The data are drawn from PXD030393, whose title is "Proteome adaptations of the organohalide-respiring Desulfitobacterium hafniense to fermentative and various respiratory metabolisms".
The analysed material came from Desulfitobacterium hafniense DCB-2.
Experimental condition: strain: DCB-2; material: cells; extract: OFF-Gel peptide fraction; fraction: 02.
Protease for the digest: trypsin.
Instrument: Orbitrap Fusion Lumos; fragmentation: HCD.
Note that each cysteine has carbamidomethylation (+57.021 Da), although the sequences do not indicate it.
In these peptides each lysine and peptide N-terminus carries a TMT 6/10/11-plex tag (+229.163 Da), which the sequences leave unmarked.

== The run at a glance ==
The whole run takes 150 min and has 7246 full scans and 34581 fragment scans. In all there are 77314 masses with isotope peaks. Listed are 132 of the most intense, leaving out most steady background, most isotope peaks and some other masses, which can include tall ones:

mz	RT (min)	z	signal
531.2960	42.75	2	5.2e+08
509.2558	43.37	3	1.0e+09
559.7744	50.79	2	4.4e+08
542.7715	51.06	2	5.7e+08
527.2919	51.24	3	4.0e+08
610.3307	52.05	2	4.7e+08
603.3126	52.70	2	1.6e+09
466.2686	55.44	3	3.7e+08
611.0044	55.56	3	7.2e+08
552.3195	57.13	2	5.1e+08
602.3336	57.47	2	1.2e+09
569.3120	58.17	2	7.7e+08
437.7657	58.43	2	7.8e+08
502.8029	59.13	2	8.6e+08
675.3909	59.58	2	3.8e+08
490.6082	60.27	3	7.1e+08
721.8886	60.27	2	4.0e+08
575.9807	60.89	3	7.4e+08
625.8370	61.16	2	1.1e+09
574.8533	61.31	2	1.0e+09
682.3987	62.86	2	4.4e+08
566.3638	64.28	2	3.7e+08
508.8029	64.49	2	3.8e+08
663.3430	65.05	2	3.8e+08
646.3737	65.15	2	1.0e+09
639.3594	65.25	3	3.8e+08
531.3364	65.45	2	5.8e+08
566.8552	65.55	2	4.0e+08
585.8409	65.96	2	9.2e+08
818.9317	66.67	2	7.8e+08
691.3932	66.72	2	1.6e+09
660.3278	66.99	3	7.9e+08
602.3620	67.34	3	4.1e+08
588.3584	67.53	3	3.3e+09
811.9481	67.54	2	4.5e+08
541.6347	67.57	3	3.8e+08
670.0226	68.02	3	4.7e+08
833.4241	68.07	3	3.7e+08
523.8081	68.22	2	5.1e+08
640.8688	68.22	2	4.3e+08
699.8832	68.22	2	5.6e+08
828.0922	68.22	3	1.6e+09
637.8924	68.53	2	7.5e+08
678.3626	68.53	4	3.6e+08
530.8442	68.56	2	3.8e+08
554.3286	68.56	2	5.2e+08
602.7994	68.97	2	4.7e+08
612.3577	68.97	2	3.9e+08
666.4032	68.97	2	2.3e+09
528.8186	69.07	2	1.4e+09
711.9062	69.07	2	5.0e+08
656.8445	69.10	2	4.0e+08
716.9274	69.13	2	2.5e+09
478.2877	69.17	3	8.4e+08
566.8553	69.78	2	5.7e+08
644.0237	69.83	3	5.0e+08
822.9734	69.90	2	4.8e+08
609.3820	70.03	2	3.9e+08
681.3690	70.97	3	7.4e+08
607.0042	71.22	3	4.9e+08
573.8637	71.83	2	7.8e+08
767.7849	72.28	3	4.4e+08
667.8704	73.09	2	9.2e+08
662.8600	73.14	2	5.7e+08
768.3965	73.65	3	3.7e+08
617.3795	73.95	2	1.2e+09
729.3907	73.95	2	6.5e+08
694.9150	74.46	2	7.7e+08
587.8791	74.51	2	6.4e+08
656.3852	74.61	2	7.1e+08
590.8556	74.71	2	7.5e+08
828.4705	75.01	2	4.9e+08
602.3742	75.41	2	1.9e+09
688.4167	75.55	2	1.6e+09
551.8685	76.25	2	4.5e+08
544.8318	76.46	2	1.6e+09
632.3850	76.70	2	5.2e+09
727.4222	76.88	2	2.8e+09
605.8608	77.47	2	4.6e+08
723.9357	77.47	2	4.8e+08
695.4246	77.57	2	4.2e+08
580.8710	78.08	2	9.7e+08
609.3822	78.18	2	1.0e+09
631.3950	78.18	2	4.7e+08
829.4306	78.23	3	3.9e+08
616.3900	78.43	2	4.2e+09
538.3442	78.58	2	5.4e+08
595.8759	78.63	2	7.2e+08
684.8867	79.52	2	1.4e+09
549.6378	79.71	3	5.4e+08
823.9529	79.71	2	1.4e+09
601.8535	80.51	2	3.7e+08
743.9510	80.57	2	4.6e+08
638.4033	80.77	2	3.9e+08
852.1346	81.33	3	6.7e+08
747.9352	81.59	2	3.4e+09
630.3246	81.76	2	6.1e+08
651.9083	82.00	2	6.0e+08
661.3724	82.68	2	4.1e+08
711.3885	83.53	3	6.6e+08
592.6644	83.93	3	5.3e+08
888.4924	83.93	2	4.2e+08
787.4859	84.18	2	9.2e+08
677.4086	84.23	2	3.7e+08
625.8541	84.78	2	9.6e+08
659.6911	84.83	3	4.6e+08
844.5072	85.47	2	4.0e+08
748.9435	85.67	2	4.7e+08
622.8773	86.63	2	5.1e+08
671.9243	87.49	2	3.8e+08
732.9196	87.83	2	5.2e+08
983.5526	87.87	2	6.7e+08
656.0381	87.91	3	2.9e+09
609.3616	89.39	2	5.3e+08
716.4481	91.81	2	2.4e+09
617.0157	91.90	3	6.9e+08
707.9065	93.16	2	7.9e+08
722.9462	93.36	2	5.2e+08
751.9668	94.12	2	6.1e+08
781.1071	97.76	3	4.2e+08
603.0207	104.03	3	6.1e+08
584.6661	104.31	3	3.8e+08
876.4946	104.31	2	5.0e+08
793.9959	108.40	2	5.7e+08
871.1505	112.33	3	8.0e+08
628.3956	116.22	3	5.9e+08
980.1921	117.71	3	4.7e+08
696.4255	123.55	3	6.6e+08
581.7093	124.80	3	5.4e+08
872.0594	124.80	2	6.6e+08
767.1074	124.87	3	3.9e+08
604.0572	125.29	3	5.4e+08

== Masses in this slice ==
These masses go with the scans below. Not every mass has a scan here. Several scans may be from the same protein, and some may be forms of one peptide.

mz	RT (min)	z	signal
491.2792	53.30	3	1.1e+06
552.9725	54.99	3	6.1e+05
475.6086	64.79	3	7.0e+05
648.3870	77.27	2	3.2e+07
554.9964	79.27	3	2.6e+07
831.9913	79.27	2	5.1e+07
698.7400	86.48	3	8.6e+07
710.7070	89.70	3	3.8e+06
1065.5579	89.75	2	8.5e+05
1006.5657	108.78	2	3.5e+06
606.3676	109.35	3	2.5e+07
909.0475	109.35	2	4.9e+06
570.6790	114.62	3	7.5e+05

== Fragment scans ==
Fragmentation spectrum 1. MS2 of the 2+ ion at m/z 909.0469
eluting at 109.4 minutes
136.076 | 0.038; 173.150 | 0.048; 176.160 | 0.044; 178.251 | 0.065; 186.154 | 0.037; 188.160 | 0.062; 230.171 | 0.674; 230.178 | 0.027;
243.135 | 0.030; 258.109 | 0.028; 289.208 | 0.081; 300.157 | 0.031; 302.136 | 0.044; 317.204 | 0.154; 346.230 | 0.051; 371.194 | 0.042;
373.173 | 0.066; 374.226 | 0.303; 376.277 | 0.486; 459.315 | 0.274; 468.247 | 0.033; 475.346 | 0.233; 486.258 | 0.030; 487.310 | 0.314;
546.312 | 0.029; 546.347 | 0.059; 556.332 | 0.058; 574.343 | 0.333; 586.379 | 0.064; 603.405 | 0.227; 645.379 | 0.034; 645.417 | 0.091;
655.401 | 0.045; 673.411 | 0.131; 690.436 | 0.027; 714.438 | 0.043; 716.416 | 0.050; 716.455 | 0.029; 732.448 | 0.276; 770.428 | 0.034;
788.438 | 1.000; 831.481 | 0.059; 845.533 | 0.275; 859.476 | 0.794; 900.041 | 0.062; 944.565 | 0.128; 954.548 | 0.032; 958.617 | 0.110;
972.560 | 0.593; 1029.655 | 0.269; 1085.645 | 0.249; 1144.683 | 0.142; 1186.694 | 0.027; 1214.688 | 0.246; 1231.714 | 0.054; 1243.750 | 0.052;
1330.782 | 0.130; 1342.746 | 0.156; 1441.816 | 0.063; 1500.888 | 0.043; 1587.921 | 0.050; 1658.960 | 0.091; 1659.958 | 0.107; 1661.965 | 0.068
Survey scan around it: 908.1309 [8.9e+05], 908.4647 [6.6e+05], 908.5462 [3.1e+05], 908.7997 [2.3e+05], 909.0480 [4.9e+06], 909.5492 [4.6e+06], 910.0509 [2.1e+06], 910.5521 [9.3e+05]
Marked peaks: y1 +K at 376.277 | y2 +V at 475.346 | y3 +Q at 603.405 | y4 +E at 732.448 | y5 +I at 845.533 | y6 +I at 958.617 | y7 +A at 1029.655 | y8 +D at 1144.683 | y9 +V at 1243.750 | y10 +S at 1330.782 | y12 +GI at 1500.888 | b1 +S at 317.204 | b2 +G at 374.226 | b3 +I at 487.310 | b4 +S at 574.343 | b5 +V at 673.411 | b6 +D at 788.438 | b7 +A at 859.476 | b8 +I at 972.560 | b9 +I at 1085.645 | b10 +E at 1214.688 | b11 +Q at 1342.746 | b12 +V at 1441.816 | y3-NH3 at 586.379 | y4-H2O at 714.438 | b4-H2O at 556.332 | b5-H2O at 655.401 | b6-H2O at 770.428 | b8-H2O at 954.548 | a1 at 289.208 | a2 at 346.230 | a3 at 459.315 | a4 at 546.347 | a5 at 645.417 | a7 at 831.481 | a8 at 944.565 | a10 at 1186.694 | parent-H2O^2+ at 900.041 | int IE at 243.135 | int EQ at 258.109 | int DAI at 300.157 | int SVD at 302.136 | int IEQ at 371.194 | int SVDA at 373.173 | tag ion at 230.171
Candidates:
1. SGISVDAIIEQVK [0.99]
Protein: Ribonucleoside-diphosphate reductase (Dhaf_0267, B8G0R6)

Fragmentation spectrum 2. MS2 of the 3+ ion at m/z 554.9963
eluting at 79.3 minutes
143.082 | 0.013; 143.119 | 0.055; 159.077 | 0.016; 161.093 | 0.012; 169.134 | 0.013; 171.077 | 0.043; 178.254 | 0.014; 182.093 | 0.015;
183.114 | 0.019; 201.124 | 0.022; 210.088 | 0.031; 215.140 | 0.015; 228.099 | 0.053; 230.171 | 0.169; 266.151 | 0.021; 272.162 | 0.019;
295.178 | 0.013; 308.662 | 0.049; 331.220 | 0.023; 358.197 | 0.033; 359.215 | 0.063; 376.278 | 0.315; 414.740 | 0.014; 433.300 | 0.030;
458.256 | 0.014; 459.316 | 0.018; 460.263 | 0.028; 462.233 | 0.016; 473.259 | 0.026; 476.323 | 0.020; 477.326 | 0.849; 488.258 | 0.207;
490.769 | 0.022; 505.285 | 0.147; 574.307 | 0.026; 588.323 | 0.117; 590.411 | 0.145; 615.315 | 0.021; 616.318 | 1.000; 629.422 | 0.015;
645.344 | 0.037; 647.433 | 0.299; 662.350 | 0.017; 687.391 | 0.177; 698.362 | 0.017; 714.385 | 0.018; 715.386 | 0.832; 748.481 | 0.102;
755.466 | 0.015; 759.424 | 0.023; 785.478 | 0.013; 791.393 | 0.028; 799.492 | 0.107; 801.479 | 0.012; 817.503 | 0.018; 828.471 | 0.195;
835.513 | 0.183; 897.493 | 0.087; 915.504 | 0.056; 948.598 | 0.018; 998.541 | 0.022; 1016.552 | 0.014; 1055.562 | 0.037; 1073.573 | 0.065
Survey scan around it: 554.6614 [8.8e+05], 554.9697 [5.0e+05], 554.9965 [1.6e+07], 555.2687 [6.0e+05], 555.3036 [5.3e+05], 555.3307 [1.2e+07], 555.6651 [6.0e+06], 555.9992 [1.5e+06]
Marked peaks: y1 +K at 376.278 | y2 +T at 477.326 | y3 +I at 590.411 | y4 +G at 647.433 | y5 +T at 748.481 | y6 +S at 835.513 | y7 +L at 948.598 | b1 +E at 359.215 | b2 +E at 488.258 | b3 +Q at 616.318 | b4 +V at 715.386 | b5 +L at 828.471 | b6 +S at 915.504 | b7 +T at 1016.552 | b8 +G at 1073.573 | y2-H2O at 459.316 | y4-H2O at 629.422 | y6-H2O at 817.503 | b4-NH3 at 698.362 | b6-H2O at 897.493 | b7-H2O at 998.541 | b8-H2O at 1055.562 | a1 at 331.220 | a2 at 460.263 | a3 at 588.323 | a4 at 687.391 | int TG at 159.077 | int LS-H2O at 183.114 | int LS at 201.124 | int IT at 215.140 | int TGI at 272.162 | tag ion at 230.171
Candidates:
1. EEQVLSTGITK [0.99]
Protein: Ribonucleoside-diphosphate reductase (Dhaf_0267, B8G0R6)

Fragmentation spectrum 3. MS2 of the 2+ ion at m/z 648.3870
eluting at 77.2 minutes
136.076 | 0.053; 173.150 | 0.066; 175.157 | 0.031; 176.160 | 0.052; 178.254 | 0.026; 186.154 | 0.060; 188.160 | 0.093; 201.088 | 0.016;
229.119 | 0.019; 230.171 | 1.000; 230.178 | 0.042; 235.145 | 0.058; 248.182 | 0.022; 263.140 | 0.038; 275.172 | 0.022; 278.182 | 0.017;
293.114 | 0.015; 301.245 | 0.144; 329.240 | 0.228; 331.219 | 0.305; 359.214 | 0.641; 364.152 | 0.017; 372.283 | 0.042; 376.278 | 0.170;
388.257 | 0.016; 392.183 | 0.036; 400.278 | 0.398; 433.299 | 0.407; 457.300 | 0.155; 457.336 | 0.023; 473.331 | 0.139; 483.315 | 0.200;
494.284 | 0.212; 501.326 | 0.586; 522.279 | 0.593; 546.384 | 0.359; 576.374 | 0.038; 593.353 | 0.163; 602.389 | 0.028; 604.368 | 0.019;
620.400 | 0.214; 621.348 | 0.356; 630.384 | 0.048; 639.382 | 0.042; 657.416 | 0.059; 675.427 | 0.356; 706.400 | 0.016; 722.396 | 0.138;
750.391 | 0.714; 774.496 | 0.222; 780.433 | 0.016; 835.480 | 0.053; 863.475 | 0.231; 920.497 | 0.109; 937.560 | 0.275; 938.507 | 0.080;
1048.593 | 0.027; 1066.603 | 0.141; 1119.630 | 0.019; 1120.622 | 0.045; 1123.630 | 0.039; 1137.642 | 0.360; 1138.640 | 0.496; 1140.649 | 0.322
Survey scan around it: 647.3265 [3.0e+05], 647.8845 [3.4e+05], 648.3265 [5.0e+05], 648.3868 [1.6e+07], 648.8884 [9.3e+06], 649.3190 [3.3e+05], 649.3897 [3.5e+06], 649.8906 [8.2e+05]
Marked peaks: y1 +K at 376.278 | y2 +G at 433.299 | y3 +L at 546.384 | y4 +E at 675.427 | y5 +V at 774.496 | y6 +Y at 937.560 | b1 +E at 359.214 | b2 +Y at 522.279 | b3 +V at 621.348 | b4 +E at 750.391 | b5 +L at 863.475 | b6 +G at 920.497 | y4-H2O at 657.416 | a1 at 331.219 | a2 at 494.284 | a3 at 593.353 | a4 at 722.396 | a5 at 835.480 | parent-H2O^2+ at 639.382 | int VE at 229.119 | int YV-CO at 235.145 | int YV at 263.140 | int YVE at 392.183 | immonium Y at 136.076 | tag ion at 230.171
Candidates:
1. EYVELGK [0.99]
Protein: Ribonucleoside-diphosphate reductase (Dhaf_0267, B8G0R6)

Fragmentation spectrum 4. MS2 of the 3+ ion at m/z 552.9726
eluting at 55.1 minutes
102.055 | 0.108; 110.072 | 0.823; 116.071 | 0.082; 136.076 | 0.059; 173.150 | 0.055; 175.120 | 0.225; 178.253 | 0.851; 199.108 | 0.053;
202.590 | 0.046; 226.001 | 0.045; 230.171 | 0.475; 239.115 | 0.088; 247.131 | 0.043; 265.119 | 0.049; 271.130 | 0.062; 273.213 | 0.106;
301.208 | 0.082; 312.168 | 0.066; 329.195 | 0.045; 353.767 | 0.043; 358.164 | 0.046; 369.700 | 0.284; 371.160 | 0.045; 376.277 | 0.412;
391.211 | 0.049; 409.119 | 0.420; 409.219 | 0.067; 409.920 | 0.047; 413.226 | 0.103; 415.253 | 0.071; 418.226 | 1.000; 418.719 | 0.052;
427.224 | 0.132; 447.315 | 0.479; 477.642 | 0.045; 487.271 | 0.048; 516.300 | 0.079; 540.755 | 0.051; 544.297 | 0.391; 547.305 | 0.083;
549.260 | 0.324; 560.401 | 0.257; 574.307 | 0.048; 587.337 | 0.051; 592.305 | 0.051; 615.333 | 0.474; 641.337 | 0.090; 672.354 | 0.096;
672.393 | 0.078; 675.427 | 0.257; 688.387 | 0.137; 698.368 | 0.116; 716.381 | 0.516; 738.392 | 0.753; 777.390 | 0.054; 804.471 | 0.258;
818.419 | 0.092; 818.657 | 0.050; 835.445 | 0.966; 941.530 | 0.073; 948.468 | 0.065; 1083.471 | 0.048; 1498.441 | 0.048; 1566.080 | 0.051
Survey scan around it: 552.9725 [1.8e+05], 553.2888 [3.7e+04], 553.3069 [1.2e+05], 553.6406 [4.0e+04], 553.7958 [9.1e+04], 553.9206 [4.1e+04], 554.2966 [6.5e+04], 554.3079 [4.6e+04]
Marked peaks: y1 +K at 376.277 | y2 +A at 447.315 | y3 +I at 560.401 | y4 +D at 675.427 | y5 +E at 804.471 | y6 +H at 941.530 | b1 +A at 301.208 | b2 +N at 415.253 | b3 +E at 544.297 | b4 +A at 615.333 | b5 +T at 716.381 | b6^2+ +H at 427.224 | b8^2+ +ED at 549.260 | b5-H2O at 698.368 | a1 at 273.213 | a3 at 516.300 | a4 at 587.337 | a5 at 688.387 | int TH at 239.115 | int EDI at 358.164 | immonium E at 102.055 | immonium H at 110.072 | tag ion at 230.171
Candidates:
1. ANEATHEDIAK [0.99]
Protein: Ribonucleoside-diphosphate reductase (Dhaf_0267, B8G0R6)

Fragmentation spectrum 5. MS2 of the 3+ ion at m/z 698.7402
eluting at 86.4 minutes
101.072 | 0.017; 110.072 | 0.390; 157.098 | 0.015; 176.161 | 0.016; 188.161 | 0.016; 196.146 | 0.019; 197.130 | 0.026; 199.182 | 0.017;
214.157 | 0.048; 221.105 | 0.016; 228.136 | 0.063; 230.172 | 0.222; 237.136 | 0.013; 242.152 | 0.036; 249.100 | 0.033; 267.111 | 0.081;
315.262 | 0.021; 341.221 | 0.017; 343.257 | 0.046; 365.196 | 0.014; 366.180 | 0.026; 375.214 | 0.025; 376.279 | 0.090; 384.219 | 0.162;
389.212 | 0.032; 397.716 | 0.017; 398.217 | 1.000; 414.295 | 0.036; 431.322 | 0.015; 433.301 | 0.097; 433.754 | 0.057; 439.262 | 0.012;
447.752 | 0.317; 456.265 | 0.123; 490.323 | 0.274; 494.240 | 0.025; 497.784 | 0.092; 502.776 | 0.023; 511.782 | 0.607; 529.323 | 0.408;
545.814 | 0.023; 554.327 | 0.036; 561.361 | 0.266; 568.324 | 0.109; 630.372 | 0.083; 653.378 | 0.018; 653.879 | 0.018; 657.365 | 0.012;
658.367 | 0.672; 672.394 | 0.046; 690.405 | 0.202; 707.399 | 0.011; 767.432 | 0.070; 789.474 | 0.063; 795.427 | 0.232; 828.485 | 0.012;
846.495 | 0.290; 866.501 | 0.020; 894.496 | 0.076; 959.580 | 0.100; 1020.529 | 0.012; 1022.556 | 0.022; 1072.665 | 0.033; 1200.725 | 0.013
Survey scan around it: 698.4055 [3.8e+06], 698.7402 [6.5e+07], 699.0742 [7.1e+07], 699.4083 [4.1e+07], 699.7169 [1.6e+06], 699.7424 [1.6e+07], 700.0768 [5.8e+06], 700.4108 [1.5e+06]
Marked peaks: no ion series assigned
Candidates: unidentified

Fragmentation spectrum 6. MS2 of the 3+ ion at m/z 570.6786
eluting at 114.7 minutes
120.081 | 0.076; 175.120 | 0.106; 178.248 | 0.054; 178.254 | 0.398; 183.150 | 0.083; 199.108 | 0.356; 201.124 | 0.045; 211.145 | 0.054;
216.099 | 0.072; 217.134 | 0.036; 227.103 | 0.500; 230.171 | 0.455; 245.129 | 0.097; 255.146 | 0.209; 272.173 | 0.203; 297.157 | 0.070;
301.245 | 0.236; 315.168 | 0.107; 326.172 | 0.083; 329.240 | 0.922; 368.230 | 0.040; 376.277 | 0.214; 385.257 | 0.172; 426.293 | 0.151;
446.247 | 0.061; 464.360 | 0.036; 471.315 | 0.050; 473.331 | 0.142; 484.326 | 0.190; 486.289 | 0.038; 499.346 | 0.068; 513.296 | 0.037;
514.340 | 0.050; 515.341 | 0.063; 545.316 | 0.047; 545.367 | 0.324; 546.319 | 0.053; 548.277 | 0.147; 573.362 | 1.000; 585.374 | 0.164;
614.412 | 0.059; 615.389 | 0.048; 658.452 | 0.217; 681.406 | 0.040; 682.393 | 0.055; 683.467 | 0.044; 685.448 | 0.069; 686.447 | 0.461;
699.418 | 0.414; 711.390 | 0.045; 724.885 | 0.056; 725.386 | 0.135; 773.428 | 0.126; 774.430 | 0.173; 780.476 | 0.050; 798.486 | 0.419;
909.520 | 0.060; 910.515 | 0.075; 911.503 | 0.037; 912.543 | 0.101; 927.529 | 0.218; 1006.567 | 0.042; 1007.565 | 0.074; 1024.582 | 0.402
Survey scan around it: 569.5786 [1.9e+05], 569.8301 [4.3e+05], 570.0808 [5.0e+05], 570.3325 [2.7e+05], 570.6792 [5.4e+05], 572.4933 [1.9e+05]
Marked peaks: y1 +R at 175.120 | y2 +P at 272.173 | y3 +L at 385.257 | y4 +V at 484.326 | y5 +T at 585.374 | y6 +N at 699.418 | y7 +V at 798.486 | y8 +E at 927.529 | y9 +P at 1024.582 | b1 +V at 329.240 | b2 +P at 426.293 | b3 +F at 573.362 | b4 +I at 686.447 | b6 +PE at 912.543 | y2-NH3 at 255.146 | y3-NH3 at 368.230 | y6-H2O at 681.406 | y6-NH3 at 682.393 | y7-H2O at 780.476 | y8-H2O at 909.520 | y9-H2O at 1006.567 | y9-NH3 at 1007.565 | a1 at 301.245 | a3 at 545.367 | a4 at 658.452 | int IP-CO at 183.150 | int PE-CO at 199.108 | int TV at 201.124 | int IP at 211.145 | int NT at 216.099 | int PF-CO at 217.134 | int PE at 227.103 | int PF at 245.129 | int VNT-H2O at 297.157 | int VNT at 315.168 | int PEV at 326.172 | immonium F at 120.081 | tag ion at 230.171
Candidates:
1. VPFIPEVNTVLPR [0.99]
Protein: Ribonucleoside-diphosphate reductase (Dhaf_0267, B8G0R6)

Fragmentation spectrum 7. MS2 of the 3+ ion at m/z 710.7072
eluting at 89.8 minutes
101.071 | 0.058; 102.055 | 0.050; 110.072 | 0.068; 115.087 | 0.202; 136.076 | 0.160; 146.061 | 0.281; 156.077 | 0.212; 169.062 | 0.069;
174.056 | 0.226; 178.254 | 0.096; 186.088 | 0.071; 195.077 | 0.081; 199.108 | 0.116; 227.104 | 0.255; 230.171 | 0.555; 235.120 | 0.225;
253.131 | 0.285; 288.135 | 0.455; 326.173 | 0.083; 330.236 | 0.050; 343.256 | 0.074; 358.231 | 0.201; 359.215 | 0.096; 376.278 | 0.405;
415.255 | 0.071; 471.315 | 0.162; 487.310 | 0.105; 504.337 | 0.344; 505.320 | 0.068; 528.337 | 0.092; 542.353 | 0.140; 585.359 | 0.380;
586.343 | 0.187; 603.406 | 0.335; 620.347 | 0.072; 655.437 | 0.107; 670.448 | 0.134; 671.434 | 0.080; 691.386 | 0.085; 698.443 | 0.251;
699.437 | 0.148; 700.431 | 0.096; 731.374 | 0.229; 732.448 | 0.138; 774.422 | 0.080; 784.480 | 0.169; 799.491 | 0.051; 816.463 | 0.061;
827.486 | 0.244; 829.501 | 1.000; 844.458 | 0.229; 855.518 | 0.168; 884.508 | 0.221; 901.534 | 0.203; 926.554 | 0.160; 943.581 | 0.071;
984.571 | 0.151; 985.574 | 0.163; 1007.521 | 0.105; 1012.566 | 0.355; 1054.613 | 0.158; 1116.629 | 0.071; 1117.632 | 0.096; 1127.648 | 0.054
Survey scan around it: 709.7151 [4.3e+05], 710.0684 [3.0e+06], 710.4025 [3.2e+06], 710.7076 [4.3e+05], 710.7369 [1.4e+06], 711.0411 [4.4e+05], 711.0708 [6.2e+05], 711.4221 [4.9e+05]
Marked peaks: y1 +K at 376.278 | y2 +E at 505.320 | y3 +D at 620.347 | y4 +A at 691.386 | b1 +I at 343.256 | b5 at 731.374 | b6 +L at 844.458 | b7 +Y at 1007.521 | y2-H2O at 487.310 | y5-CH4SO at 774.422 | a6 at 816.463 | immonium E at 102.055 | immonium Y at 136.076 | tag ion at 230.171
Candidates:
1. IGCGNLYVSVM(ox)ADEK [0.90]
Protein: Ribonucleoside-diphosphate reductase (Dhaf_0267, B8G0R6)

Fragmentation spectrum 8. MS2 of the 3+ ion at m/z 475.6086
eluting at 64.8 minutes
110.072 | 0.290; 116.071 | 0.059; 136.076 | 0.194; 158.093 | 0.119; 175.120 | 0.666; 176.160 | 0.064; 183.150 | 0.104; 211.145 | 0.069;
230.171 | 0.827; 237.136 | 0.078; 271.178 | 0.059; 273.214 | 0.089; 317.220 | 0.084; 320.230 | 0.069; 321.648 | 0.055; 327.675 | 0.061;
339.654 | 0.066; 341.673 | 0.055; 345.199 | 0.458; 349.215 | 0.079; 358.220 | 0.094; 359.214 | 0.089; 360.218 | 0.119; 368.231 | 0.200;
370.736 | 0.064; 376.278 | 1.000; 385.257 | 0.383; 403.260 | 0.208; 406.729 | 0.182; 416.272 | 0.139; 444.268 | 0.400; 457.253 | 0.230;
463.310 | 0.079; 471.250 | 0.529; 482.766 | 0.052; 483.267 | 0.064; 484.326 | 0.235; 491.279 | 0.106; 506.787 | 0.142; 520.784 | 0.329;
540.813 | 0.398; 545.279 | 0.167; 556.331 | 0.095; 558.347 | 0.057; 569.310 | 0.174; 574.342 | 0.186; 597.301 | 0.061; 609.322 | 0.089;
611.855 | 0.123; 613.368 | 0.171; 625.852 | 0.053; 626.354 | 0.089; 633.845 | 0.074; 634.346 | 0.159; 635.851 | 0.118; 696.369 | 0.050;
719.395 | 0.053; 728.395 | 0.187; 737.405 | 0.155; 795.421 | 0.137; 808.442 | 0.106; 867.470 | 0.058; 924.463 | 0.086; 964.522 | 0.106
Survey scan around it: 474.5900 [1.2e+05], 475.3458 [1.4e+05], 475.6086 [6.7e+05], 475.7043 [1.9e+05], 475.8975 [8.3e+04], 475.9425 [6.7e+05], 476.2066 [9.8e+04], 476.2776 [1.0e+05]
Marked peaks: y1 +R at 175.120 | y3 +PL at 385.257 | y4 +V at 484.326 | y5 +E at 613.368 | y6 +D at 728.395 | y8^2+ +PR at 491.279 | y9^2+ +V at 540.813 | b1 +D at 345.199 | b2 +V at 444.268 | b4^2+ +PR at 349.215 | b5^2+ +D at 406.729 | b6^2+ +E at 471.250 | b7^2+ +V at 520.784 | b8^2+ +P at 569.310 | b9^2+ +L at 625.852 | y1-NH3 at 158.093 | y2-NH3 at 271.178 | y3-NH3 at 368.231 | y7-NH3 at 867.470 | y8-NH3 at 964.522 | y8-NH3^2+ at 482.766 | b5-NH3 at 795.421 | b6-NH3 at 924.463 | a2 at 416.272 | int PL-CO at 183.150 | int PL at 211.145 | int PRDEV at 597.301 | tag ion at 230.171
Candidates:
1. DVPRDEVPLR [0.99]
Protein: protein adenylyltransferase (Dhaf_1130, B8FZW6)

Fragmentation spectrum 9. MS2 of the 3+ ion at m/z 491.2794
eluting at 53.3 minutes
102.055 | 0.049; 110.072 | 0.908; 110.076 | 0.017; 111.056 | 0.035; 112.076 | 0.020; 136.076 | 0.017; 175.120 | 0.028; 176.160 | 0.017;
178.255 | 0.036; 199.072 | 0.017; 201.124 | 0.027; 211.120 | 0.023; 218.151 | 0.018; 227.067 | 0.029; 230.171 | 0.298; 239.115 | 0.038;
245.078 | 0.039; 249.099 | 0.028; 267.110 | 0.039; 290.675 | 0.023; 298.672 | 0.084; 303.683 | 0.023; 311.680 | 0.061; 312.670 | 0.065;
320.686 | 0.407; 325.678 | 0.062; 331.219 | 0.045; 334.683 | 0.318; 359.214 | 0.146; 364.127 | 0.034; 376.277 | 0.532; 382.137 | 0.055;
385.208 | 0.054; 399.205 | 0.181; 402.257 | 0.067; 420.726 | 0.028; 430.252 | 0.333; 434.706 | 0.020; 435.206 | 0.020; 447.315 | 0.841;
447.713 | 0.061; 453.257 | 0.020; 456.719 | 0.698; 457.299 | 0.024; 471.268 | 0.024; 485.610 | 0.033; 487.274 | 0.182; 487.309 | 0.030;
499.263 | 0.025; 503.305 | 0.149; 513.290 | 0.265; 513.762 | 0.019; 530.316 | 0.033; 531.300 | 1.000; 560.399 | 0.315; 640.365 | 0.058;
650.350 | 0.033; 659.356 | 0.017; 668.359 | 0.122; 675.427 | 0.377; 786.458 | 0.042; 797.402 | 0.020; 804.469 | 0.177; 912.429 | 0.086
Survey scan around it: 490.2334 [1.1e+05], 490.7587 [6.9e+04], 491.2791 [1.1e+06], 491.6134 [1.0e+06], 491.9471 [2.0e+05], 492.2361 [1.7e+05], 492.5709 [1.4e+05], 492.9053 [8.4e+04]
Compared with scan 4, the neutral mass is about 185.08 Da lighter. Shared peaks include scan 4's y1, y2, y3, y4 and y5. Moved by the same mass, divided by the ion's charge: scan 4's b3 to 359.214 (b1 here), b4 to 430.252 (b2 here), b5 to 531.300 (b3 here), b6^2+ to 334.683 (b4^2+ here), b8^2+ to 456.719 (b6^2+ here).
Marked peaks: y1 +K at 376.277 | y2 +A at 447.315 | y3 +I at 560.399 | y4 +D at 675.427 | y5 +E at 804.469 | y6^2+ +H at 471.268 | b1 +E at 359.214 | b2 +A at 430.252 | b3 +T at 531.300 | b4 +H at 668.359 | b4^2+ at 334.683 | b5 +E at 797.402 | b5^2+ at 399.205 | b6 +D at 912.429 | b6^2+ at 456.719 | y5-H2O at 786.458 | b3-H2O at 513.290 | b4-H2O at 650.350 | b4-H2O^2+ at 325.678 | b6-H2O^2+ at 447.713 | a1 at 331.219 | a2 at 402.257 | a3 at 503.305 | a4 at 640.365 | int TH-CO at 211.120 | int ED-H2O at 227.067 | int TH at 239.115 | int ED at 245.078 | int HE-H2O at 249.099 | int HE at 267.110 | int HED-H2O at 364.127 | int HED at 382.137 | immonium E at 102.055 | immonium H at 110.072 | tag ion at 230.171
Candidates:
1. EATHEDIAK [0.99]
Protein: Ribonucleoside-diphosphate reductase (Dhaf_0267, B8G0R6)

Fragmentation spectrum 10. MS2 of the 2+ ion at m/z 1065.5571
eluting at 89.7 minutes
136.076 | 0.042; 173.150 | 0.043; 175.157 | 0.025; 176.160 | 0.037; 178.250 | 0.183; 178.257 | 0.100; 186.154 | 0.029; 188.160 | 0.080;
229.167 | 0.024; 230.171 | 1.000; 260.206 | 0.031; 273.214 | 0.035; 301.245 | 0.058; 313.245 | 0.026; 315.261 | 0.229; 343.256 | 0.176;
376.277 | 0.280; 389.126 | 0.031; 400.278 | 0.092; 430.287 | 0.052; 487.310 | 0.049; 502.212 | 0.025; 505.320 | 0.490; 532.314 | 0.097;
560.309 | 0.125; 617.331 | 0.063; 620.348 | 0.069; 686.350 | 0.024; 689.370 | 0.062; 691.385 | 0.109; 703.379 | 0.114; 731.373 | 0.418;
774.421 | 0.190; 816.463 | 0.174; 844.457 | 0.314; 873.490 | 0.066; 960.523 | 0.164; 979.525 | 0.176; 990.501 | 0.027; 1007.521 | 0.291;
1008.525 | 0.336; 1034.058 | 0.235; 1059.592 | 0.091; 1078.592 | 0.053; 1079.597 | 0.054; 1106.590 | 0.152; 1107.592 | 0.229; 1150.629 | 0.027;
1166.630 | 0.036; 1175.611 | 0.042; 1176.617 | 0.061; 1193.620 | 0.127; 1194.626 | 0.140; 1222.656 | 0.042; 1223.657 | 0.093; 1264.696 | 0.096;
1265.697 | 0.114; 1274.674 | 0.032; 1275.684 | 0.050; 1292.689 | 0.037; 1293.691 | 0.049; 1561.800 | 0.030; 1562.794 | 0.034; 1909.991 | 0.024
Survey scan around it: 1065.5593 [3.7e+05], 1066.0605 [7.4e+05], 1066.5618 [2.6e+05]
Same neutral mass as scan 7, at another charge and at about the same time. Shared peaks include that scan's b1, b5, b6, b7, y1, y2, y3 and y4.
Marked peaks: y1 +K at 376.277 | y2 +E at 505.320 | y3 +D at 620.348 | y4 +A at 691.385 | b1 +I at 343.256 | b2 +G at 400.278 | b3 +C at 560.309 | b4 +G at 617.331 | b5 +N at 731.373 | b6 +L at 844.457 | b7 +Y at 1007.521 | b8 +V at 1106.590 | b9 +S at 1193.620 | b10 +V at 1292.689 | y2-H2O at 487.310 | y5-CH4SO at 774.421 | y6-CH4SO at 873.490 | y7-CH4SO at 960.523 | y8-CH4SO at 1059.592 | y9-CH4SO at 1222.656 | b7-NH3 at 990.501 | b9-H2O at 1175.611 | b10-H2O at 1274.674 | b13-CH4SO at 1561.800 | a1 at 315.261 | a3 at 532.314 | a5 at 703.379 | a6 at 816.463 | a7 at 979.525 | a8 at 1078.592 | a10 at 1264.696 | int GCGN at 389.126 | immonium Y at 136.076 | tag ion at 230.171 | b7 iso1 at 1008.525 | a8 iso1 at 1079.597 | b9-H2O iso1 at 1176.617 | b9 iso1 at 1194.626 | a10 iso1 at 1265.697 | b10-H2O iso1 at 1275.684 | b10 iso1 at 1293.691 | b13-CH4SO iso1 at 1562.794
Candidates:
1. IGCGNLYVSVM(ox)ADEK [0.99]
Protein: Ribonucleoside-diphosphate reductase (Dhaf_0267, B8G0R6)

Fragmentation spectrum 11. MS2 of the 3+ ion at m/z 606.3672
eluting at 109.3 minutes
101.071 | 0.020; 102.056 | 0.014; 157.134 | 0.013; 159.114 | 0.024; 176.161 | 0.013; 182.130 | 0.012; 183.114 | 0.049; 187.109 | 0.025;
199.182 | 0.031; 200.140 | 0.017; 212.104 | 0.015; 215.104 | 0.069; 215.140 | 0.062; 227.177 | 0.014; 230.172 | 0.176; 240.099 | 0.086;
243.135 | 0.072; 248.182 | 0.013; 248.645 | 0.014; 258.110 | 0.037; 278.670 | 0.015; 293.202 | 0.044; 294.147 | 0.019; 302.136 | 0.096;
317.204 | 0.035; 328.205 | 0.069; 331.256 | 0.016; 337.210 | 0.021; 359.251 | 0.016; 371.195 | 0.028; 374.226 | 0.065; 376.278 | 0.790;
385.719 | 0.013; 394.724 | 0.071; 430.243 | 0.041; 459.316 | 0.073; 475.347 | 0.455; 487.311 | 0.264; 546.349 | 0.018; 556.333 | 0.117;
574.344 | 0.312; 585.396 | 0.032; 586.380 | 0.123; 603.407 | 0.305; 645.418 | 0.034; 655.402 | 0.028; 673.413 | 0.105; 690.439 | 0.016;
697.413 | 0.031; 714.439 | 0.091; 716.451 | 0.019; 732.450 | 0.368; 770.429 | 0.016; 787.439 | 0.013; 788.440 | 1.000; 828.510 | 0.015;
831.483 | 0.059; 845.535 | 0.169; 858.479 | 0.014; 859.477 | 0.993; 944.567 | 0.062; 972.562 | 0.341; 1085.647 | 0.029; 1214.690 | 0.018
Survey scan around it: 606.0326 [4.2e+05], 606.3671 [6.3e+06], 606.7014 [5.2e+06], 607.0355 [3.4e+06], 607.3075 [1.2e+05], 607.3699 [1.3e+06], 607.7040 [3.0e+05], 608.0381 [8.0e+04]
The same neutral mass as scan 1, at another charge and at about the same time. The peaks in common include that scan's b8, b9, b10, y1, y2, y3, y4 and y5.
Marked peaks: y1 +K at 376.278 | y2 +V at 475.347 | y3 +Q at 603.407 | y4 +E at 732.450 | y5 +I at 845.535 | b1 +S at 317.204 | b2 +G at 374.226 | b3 +I at 487.311 | b4 +S at 574.344 | b5 +V at 673.413 | b6 +D at 788.440 | b7 +A at 859.477 | b8 +I at 972.562 | b9 +I at 1085.647 | b10 +E at 1214.690 | y1-NH3 at 359.251 | y3-H2O at 585.396 | y3-NH3 at 586.380 | y4-H2O at 714.439 | y5-NH3 at 828.510 | b4-H2O at 556.333 | b5-H2O at 655.402 | b6-H2O at 770.429 | a3 at 459.316 | a4 at 546.349 | a5 at 645.418 | a7 at 831.483 | a8 at 944.567 | int SV-CO at 159.114 | int SV at 187.109 | int II-CO at 199.182 | int VD at 215.104 | int IE-CO at 215.140 | int II at 227.177 | int EQ-H2O at 240.099 | int IE at 243.135 | int EQ at 258.110 | int SVD at 302.136 | int IEQ at 371.195 | immonium Q at 101.071 | immonium E at 102.056 | tag ion at 230.172
Candidates:
1. SGISVDAIIEQVK [0.99]
Protein: Ribonucleoside-diphosphate reductase (Dhaf_0267, B8G0R6)

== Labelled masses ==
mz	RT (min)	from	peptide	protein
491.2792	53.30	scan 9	EATHEDIAK	Ribonucleoside-diphosphate reductase (B8G0R6)
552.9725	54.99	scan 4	ANEATHEDIAK	Ribonucleoside-diphosphate reductase (B8G0R6)
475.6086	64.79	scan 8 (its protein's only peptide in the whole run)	DVPRDEVPLR	protein adenylyltransferase (B8FZW6) (rests on one peptide)
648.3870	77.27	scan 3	EYVELGK	Ribonucleoside-diphosphate reductase (B8G0R6)
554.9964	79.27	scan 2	EEQVLSTGITK	Ribonucleoside-diphosphate reductase (B8G0R6)
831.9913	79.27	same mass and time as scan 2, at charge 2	EEQVLSTGITK	Ribonucleoside-diphosphate reductase (B8G0R6)
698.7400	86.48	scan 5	unlabelled	-
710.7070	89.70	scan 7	IGCGNLYVSVM(ox)ADEK	Ribonucleoside-diphosphate reductase (B8G0R6)
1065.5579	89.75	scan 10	IGCGNLYVSVM(ox)ADEK	Ribonucleoside-diphosphate reductase (B8G0R6)
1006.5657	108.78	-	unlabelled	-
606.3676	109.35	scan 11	SGISVDAIIEQVK	Ribonucleoside-diphosphate reductase (B8G0R6)
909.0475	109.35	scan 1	SGISVDAIIEQVK	Ribonucleoside-diphosphate reductase (B8G0R6)
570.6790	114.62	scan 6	VPFIPEVNTVLPR	Ribonucleoside-diphosphate reductase (B8G0R6)

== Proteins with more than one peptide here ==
- Scans 1, 2, 3, 4, 6, 7, 9, 10 and 11: 7 peptides of Ribonucleoside-diphosphate reductase (Dhaf_0267, B8G0R6). These scans cover residues 907-917, 939-949, 967-979, 994-1008, 1040-1052 and 1080-1086 of its 1153 residues.